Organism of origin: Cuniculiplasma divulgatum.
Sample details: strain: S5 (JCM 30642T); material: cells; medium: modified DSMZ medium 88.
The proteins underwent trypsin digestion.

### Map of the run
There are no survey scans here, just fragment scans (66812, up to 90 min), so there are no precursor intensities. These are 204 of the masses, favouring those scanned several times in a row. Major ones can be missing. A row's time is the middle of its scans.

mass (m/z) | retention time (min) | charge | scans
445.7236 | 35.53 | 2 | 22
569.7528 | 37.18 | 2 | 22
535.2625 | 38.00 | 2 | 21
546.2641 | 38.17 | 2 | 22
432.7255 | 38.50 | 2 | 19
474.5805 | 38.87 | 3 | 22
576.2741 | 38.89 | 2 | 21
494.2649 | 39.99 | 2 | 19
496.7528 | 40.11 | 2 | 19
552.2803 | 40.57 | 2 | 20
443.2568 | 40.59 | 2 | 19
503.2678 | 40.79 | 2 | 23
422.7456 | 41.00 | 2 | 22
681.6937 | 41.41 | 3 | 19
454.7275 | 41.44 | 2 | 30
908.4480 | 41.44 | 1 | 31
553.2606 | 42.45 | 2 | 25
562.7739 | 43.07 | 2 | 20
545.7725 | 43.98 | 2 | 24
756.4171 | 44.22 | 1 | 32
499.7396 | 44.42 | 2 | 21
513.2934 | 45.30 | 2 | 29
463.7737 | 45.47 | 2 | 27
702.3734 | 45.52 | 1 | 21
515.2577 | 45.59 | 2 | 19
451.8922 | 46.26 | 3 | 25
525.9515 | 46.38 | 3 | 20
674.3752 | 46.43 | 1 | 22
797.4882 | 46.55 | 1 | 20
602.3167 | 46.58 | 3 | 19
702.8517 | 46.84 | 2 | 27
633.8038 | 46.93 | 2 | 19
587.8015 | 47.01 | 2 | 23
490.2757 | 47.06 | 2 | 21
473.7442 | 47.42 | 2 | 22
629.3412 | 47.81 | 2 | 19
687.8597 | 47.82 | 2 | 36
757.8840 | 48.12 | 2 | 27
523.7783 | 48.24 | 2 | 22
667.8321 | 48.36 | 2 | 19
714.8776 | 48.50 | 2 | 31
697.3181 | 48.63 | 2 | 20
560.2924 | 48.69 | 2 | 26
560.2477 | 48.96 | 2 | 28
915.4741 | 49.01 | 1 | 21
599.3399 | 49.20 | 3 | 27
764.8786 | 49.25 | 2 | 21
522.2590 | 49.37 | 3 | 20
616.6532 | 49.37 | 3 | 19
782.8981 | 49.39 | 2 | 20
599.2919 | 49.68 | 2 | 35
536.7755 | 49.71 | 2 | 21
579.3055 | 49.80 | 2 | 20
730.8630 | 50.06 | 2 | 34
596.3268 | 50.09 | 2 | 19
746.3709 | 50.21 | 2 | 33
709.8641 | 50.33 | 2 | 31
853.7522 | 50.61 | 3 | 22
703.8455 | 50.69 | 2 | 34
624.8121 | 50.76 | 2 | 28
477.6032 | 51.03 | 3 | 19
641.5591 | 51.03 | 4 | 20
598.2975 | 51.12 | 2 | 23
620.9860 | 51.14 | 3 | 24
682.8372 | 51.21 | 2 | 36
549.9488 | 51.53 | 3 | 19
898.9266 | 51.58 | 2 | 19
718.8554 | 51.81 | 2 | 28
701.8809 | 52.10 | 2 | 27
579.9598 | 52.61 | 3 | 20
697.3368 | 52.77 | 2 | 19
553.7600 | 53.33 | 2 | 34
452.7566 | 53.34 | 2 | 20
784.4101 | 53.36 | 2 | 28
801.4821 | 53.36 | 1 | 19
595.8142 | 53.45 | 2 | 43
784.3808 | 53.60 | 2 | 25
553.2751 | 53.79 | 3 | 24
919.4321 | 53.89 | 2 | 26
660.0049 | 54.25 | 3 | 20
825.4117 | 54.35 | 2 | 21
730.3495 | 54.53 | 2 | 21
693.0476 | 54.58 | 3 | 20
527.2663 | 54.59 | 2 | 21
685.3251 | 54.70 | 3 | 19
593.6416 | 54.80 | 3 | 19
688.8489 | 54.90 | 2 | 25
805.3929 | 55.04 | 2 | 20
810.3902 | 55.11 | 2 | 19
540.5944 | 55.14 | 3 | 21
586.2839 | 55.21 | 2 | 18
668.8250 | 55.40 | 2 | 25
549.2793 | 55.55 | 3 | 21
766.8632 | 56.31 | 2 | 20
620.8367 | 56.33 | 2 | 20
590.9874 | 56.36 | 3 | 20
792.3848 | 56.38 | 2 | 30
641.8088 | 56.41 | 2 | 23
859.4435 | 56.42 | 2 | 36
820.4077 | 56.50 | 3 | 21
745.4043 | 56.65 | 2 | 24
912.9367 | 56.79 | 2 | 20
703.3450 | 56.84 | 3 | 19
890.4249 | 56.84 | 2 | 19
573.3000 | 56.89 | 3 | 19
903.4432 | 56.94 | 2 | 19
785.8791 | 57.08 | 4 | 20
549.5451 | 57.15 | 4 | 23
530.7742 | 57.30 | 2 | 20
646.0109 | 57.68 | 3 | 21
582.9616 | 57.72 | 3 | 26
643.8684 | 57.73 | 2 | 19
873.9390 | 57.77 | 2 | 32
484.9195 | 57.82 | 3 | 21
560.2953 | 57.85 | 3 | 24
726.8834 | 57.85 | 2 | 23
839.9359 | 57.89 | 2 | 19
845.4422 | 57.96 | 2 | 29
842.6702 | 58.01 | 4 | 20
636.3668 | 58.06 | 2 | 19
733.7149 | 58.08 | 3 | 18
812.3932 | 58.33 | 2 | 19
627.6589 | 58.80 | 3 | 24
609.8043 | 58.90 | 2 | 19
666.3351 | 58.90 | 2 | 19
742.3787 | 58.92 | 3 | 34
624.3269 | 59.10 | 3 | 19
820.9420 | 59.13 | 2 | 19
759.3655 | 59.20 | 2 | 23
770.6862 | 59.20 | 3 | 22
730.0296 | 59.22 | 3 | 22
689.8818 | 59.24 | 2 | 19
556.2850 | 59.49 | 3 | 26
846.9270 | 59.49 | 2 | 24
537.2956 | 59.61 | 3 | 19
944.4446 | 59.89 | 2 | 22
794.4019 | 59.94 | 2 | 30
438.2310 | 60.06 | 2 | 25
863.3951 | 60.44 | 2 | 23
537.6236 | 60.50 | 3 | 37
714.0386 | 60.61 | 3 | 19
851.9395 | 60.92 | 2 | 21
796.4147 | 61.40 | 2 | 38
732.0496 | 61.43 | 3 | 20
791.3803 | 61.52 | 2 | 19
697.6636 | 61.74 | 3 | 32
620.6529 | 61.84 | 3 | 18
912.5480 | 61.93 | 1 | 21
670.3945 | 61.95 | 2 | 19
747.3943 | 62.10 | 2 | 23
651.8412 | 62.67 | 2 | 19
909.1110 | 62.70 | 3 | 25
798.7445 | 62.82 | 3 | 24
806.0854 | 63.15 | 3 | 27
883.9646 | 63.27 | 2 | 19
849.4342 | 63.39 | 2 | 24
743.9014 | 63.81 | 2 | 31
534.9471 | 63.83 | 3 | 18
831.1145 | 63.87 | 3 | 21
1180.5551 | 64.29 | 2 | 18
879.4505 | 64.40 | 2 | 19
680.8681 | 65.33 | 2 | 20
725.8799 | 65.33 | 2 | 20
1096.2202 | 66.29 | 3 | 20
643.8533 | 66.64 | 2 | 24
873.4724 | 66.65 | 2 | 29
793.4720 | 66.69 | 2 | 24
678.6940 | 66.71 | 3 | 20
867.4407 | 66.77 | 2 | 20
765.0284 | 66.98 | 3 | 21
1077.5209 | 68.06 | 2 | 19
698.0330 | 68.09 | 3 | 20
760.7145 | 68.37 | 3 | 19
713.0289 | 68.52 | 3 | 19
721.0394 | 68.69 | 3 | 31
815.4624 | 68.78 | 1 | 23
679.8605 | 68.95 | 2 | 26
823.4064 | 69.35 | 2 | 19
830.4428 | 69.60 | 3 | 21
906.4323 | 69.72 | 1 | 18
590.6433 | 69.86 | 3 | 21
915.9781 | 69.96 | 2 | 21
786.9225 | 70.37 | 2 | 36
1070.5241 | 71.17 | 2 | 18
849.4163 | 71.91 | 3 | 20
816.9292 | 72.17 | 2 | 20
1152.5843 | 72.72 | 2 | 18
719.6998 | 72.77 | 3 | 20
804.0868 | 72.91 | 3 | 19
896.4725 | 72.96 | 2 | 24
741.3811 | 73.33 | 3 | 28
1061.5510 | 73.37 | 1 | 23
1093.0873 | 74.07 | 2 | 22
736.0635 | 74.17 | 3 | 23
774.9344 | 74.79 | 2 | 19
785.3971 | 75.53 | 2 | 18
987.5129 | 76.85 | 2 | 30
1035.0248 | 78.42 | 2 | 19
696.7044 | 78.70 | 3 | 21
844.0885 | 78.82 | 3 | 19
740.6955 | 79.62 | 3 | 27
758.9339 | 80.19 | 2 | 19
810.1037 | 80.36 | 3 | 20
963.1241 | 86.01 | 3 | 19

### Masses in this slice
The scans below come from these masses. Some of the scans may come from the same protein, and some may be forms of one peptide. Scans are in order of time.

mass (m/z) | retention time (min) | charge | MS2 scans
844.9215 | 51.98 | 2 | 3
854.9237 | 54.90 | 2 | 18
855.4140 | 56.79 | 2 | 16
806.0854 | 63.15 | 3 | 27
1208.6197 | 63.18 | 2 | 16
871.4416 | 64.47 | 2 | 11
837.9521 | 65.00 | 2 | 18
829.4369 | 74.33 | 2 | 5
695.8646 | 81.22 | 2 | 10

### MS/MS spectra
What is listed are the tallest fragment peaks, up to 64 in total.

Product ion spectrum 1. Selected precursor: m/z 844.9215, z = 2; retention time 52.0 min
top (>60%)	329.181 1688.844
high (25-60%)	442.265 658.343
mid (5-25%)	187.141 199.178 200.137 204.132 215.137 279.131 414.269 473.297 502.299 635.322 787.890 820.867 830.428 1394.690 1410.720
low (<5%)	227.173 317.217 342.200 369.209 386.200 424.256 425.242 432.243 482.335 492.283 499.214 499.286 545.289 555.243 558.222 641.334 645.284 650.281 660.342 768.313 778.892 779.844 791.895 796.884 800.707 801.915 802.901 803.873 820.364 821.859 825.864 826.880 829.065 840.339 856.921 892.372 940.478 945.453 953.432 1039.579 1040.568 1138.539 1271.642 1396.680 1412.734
Best candidate: unknown

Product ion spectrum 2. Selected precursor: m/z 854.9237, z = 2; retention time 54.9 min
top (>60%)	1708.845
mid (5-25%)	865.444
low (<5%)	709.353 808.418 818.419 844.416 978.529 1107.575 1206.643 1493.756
Best candidate: TNGTEVEIGVTDFAQK
Assignment confidence: 90%
Alternatives: none in contention
Protein: Probable glycine cleavage system H protein (gcvH, A0A1N5T175)
Assignments: [(709.35, "y6"), (808.42, "y7"), (844.42, "b8"), (865.44, "y8"), (978.53, "y9"), (1107.58, "y10"), (1206.64, "y11"), (1493.76, "y14"), (1708.85, "precursor")]

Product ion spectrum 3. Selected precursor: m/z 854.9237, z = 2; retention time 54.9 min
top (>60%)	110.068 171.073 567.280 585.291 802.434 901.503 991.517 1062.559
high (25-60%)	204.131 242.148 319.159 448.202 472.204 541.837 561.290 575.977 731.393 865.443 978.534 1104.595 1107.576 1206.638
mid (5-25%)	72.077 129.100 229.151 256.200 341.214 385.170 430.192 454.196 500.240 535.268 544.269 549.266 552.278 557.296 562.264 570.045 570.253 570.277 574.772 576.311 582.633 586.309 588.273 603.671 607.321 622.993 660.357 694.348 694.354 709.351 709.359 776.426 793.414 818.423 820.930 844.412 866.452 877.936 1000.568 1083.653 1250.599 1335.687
Same precursor as scan 2 and at about the same time. Shared peaks include scan 2's b8, y6, y8, y9, y10 and y11.
Best candidate: TNGTEVEIGVTDFAQK
Assignment confidence: 90%
Alternatives: none in contention
Protein: Probable glycine cleavage system H protein (gcvH, A0A1N5T175)
Assignments: [(709.35, "y6"), (844.41, "b8"), (865.44, "y8"), (866.45, "y8 iso1"), (978.53, "y9"), (1107.58, "y10"), (1206.64, "y11"), (1335.69, "y12")]

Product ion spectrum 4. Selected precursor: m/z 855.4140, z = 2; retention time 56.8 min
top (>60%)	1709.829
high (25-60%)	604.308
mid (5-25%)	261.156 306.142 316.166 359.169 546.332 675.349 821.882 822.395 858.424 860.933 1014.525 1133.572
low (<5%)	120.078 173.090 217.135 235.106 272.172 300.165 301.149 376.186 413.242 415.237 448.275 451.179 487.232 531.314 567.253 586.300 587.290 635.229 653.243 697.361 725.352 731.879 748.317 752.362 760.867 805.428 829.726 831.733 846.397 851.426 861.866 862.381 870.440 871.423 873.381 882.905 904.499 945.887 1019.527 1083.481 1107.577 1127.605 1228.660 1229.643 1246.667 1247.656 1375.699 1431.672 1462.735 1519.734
Best candidate: unknown

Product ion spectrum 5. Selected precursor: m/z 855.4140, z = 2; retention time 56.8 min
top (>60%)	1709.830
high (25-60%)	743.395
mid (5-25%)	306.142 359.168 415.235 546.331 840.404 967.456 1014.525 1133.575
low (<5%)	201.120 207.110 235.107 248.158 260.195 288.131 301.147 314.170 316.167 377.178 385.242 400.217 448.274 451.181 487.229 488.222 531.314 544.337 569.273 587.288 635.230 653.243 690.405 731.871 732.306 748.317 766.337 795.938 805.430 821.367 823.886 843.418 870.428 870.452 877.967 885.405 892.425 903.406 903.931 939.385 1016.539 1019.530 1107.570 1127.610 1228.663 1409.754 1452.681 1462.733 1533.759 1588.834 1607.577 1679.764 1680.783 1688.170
Best candidate: no confident match

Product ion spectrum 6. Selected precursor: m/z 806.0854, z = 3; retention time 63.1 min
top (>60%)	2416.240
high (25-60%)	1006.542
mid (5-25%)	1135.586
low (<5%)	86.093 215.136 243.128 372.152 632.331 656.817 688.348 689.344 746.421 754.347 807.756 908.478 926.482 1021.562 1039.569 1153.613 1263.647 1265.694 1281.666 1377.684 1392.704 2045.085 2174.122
Best candidate: ELESKPELINQEPYNSWLVK
Assignment confidence: 90%
Alternatives: none in contention
Protein: Probable glycine cleavage system H protein (gcvH, A0A1N5T175)
Assignments: [(215.14, "a2"), (372.15, "int NQE"), (632.33, "y10++"), (689.34, "y11++"), (746.42, "y6"), (908.48, "b8-H2O"), (926.48, "b8"), (1006.54, "y8"), (1021.56, "b9-H2O"), (1039.57, "b9"), (1135.59, "y9"), (1153.61, "b10"), (1263.65, "y10"), (1281.67, "b11"), (1377.68, "y11"), (1392.70, "b12-H2O"), (2045.09, "y17"), (2174.12, "y18"), (2416.24, "precursor")]

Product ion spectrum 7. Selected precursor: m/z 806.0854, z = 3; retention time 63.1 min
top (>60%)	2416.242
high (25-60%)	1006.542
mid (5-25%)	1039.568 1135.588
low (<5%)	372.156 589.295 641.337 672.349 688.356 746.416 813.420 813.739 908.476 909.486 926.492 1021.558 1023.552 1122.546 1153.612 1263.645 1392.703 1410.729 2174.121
Same precursor as scan 6 and at about the same time. Shared peaks include that scan's b8, b9, b10, y6, y8, y9, y10 and y18.
Best candidate: ELESKPELINQEPYNSWLVK
Assignment confidence: 90%
Alternatives: none in contention
Protein: Probable glycine cleavage system H protein (gcvH, A0A1N5T175)
Assignments: [(372.16, "int NQE"), (641.34, "b11++"), (746.42, "y6"), (908.48, "b8-H2O"), (909.49, "y7"), (926.49, "b8"), (1006.54, "y8"), (1021.56, "b9-H2O"), (1039.57, "b9"), (1135.59, "y9"), (1153.61, "b10"), (1263.65, "y10"), (1392.70, "b12-H2O"), (1410.73, "b12"), (2174.12, "y18"), (2416.24, "precursor")]

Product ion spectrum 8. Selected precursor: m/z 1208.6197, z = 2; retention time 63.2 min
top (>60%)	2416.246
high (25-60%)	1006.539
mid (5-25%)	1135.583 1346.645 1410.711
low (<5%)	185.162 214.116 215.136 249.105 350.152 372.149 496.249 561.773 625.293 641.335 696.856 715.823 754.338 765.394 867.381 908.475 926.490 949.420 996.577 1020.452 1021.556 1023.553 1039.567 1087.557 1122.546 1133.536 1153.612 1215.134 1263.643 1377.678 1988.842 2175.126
The same neutral mass as scan 6, in a different charge state and at about the same time. The peaks in common include that scan's b8, b9, b10, y8, y9, y10 and y11.
Best candidate: ELESKPELINQEPYNSWLVK
Assignment confidence: 90%
Alternatives: none in contention
Protein: Probable glycine cleavage system H protein (gcvH, A0A1N5T175)
Assignments: [(215.14, "a2"), (372.15, "int NQE"), (641.34, "b11++"), (696.86, "b12-H2O++"), (908.48, "b8-H2O"), (926.49, "b8"), (1006.54, "y8"), (1021.56, "b9-H2O"), (1039.57, "b9"), (1087.56, "y18++"), (1135.58, "y9"), (1153.61, "b10"), (1263.64, "y10"), (1377.68, "y11"), (1410.71, "b12"), (2416.25, "precursor")]

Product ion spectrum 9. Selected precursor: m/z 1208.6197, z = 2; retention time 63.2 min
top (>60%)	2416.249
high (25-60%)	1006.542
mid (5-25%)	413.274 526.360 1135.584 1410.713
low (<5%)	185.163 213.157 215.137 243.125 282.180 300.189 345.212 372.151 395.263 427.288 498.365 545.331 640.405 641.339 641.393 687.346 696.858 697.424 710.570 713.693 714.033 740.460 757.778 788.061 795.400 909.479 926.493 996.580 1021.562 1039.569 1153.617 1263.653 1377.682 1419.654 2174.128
Same precursor as scan 8 and at about the same time. Shared peaks include that scan's b9, b10, b11++, b12, y8, y9, y10 and y11.
Best candidate: ELESKPELINQEPYNSWLVK
Assignment confidence: 90%
Alternatives: none in contention
Protein: Probable glycine cleavage system H protein (gcvH, A0A1N5T175)
Assignments: [(215.14, "a2"), (372.15, "int NQE"), (641.34, "b11++"), (696.86, "b12-H2O++"), (795.40, "b7-H2O"), (909.48, "y7"), (926.49, "b8"), (1006.54, "y8"), (1021.56, "b9-H2O"), (1039.57, "b9"), (1135.58, "y9"), (1153.62, "b10"), (1263.65, "y10"), (1377.68, "y11"), (1410.71, "b12"), (2174.13, "y18"), (2416.25, "precursor")]

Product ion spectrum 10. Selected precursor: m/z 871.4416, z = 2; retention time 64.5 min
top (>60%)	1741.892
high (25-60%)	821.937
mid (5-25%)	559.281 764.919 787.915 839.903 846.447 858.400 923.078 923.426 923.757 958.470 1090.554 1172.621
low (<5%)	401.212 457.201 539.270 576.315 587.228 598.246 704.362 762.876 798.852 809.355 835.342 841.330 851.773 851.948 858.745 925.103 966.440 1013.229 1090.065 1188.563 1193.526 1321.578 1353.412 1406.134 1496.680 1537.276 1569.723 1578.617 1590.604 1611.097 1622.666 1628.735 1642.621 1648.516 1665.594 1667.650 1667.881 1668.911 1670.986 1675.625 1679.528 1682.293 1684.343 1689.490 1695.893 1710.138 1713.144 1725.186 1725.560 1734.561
Best candidate: NLNDITIGNIC(cam)LPER
Assignment confidence: 90%
Alternatives: none in contention
Protein: 5,10-methylenetetrahydrofolate reductase (CSP5_1038, A0A1N5UNL7)
Assignments: [(401.21, "y3"), (457.20, "b4"), (958.47, "y8"), (1172.62, "y10"), (1741.89, "precursor")]

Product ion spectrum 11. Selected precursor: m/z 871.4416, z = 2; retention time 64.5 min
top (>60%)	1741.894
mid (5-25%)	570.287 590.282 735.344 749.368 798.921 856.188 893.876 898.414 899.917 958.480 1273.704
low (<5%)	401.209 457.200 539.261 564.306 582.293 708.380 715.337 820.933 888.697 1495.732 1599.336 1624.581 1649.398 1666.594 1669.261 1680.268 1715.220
Same precursor as scan 10 and at about the same time. The peaks in common include scan 10's b4, y3 and y8.
Best candidate: NLNDITIGNIC(cam)LPER
Assignment confidence: 90%
Alternatives: none in contention
Protein: 5,10-methylenetetrahydrofolate reductase (CSP5_1038, A0A1N5UNL7)
Assignments: [(401.21, "y3"), (457.20, "b4"), (570.29, "b5"), (749.37, "y13-NH3++"), (958.48, "y8"), (1741.89, "precursor")]

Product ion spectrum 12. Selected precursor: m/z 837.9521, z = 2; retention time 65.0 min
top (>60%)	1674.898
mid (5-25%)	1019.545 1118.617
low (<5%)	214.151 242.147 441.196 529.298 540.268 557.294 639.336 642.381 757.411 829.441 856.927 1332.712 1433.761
Best candidate: QLTDVVYVDLPEVGK
Assignment confidence: 99%
Alternatives: none in contention
Protein: Probable glycine cleavage system H protein (gcvH, A0A1N5T175)
Assignments: [(214.15, "a2"), (242.15, "b2"), (441.20, "b4-NH3"), (529.30, "y5"), (540.27, "b5-NH3"), (557.29, "b5"), (639.34, "b6-NH3"), (642.38, "y6"), (757.41, "y7"), (829.44, "precursor-NH3++"), (1019.55, "y9"), (1118.62, "y10"), (1332.71, "y12"), (1433.76, "y13"), (1674.90, "precursor")]

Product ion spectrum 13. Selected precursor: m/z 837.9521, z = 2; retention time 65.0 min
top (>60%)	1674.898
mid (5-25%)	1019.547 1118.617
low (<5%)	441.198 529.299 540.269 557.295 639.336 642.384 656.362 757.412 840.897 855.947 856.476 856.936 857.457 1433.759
The same precursor as scan 12 and at about the same time. The peaks in common include scan 12's b5, y5, y6, y7, y9, y10 and y13.
Best candidate: QLTDVVYVDLPEVGK
Assignment confidence: 99%
Alternatives: none in contention
Protein: Probable glycine cleavage system H protein (gcvH, A0A1N5T175)
Assignments: [(441.20, "b4-NH3"), (529.30, "y5"), (540.27, "b5-NH3"), (557.30, "b5"), (639.34, "b6-NH3"), (642.38, "y6"), (656.36, "b6"), (757.41, "y7"), (856.48, "y8"), (1019.55, "y9"), (1118.62, "y10"), (1433.76, "y13"), (1674.90, "precursor")]

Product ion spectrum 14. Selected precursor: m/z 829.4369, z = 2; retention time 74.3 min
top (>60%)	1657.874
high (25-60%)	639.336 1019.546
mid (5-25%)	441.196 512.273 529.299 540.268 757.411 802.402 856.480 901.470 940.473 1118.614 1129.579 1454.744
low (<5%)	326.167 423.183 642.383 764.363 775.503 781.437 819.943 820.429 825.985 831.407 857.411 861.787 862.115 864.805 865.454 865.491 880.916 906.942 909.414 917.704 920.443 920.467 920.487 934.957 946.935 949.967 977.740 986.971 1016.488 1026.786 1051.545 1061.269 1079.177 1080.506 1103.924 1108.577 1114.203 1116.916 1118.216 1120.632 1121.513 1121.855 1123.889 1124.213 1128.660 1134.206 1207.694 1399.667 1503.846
Compared with scan 12, the neutral mass is about 17.03 Da lighter. Recurring here: scan 12's y5, y6, y7, y9 and y10. Shifted by that mass: scan 12's b5 to 540.27.
Best candidate: (pyro)-QLTDVVYVDLPEVGK
Assignment confidence: 99%
Alternatives: none in contention
Protein: Probable glycine cleavage system H protein (gcvH, A0A1N5T175)
Assignments: [(441.20, "b4"), (512.27, "y5-NH3"), (529.30, "y5"), (540.27, "b5"), (639.34, "b6"), (642.38, "y6"), (757.41, "y7"), (802.40, "b7"), (820.43, "precursor-H2O++"), (856.48, "y8"), (901.47, "b8"), (1016.49, "b9"), (1019.55, "y9"), (1118.61, "y10"), (1129.58, "b10"), (1454.74, "b13"), (1657.87, "precursor")]

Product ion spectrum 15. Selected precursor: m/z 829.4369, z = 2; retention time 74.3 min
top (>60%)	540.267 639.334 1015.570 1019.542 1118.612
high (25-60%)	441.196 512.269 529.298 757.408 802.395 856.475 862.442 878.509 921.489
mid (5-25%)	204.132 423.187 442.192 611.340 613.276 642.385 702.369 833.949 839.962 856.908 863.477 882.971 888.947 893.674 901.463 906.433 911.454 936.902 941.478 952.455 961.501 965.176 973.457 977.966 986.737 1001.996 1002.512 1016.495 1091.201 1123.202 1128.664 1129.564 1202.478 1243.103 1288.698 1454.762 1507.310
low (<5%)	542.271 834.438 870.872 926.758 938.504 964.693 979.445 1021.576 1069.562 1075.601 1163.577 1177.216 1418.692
The same precursor as scan 14 and at about the same time. The peaks in common include that scan's b10, b13, y5, y6, y7, y8, y9 and y10.
Best candidate: (pyro)-QLTDVVYVDLPEVGK
Assignment confidence: 99%
Alternatives: none in contention
Protein: Probable glycine cleavage system H protein (gcvH, A0A1N5T175)
Assignments: [(204.13, "y2"), (423.19, "b4-H2O"), (441.20, "b4"), (512.27, "y5-NH3"), (529.30, "y5"), (540.27, "b5"), (611.34, "a6"), (639.33, "b6"), (642.39, "y6"), (757.41, "y7"), (802.40, "b7"), (856.48, "y8"), (901.46, "b8"), (1002.51, "y9-NH3"), (1016.50, "b9"), (1019.54, "y9"), (1118.61, "y10"), (1129.56, "b10"), (1454.76, "b13")]

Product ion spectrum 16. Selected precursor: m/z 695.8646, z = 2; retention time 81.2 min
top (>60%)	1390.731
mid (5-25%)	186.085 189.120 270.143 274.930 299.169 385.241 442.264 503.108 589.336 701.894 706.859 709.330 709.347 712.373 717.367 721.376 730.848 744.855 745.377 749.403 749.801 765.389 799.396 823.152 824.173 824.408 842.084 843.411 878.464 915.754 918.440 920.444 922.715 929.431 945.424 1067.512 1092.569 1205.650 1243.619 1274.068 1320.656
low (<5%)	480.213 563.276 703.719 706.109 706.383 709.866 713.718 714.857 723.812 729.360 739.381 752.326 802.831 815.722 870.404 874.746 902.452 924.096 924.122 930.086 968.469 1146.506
Best candidate: NALDVLTAIMSDK
Assignment confidence: 90%
Alternatives: none in contention
Protein: 5,10-methylenetetrahydrofolate reductase (CSP5_1038, A0A1N5UNL7)
Assignments: [(186.09, "b2"), (299.17, "b3"), (480.21, "y4"), (765.39, "y7"), (878.46, "y8"), (1092.57, "y10"), (1205.65, "y11"), (1390.73, "precursor")]

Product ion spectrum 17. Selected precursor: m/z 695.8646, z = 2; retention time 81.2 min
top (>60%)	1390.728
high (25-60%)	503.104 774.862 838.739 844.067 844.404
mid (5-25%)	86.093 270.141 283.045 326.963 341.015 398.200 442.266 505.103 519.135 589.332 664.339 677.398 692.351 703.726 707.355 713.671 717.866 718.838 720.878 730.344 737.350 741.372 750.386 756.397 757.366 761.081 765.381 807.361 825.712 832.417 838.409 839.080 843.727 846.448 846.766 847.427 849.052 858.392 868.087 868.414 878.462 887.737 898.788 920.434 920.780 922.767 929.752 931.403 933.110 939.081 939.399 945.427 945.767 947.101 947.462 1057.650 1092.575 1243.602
Same precursor as scan 16 and at about the same time. Shared peaks include scan 16's y7, y8 and y10.
Best candidate: NALDVLTAIMSDK
Assignment confidence: 90%
Alternatives: none in contention
Protein: 5,10-methylenetetrahydrofolate reductase (CSP5_1038, A0A1N5UNL7)
Assignments: [(664.34, "y6"), (765.38, "y7"), (878.46, "y8"), (1092.58, "y10"), (1390.73, "precursor")]

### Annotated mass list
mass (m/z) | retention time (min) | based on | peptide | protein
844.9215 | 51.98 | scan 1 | unknown | -
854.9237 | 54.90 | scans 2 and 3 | TNGTEVEIGVTDFAQK | gcvH
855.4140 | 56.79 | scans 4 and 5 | unknown | -
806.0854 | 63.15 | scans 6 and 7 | ELESKPELINQEPYNSWLVK | gcvH
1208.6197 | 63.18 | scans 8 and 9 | ELESKPELINQEPYNSWLVK | gcvH
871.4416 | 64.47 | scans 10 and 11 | NLNDITIGNIC(cam)LPER | 5,10-methylenetetrahydrofolate reductase (A0A1N5UNL7)
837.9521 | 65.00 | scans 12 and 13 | QLTDVVYVDLPEVGK | gcvH
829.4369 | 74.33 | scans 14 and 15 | (pyro)-QLTDVVYVDLPEVGK | gcvH
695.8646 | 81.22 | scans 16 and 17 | NALDVLTAIMSDK | 5,10-methylenetetrahydrofolate reductase (A0A1N5UNL7)

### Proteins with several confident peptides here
- Scans 2, 3, 6, 7, 8, 9, 12, 13, 14 and 15: 3 peptides of Probable glycine cleavage system H protein (gcvH, A0A1N5T175). These scans cover residues 19-49 and 83-102 of its 124 residues.
- Scans 10, 11, 16 and 17: 2 peptides of 5,10-methylenetetrahydrofolate reductase (CSP5_1038, A0A1N5UNL7). These scans cover residues 159-173 and 270-282 of its 320 residues.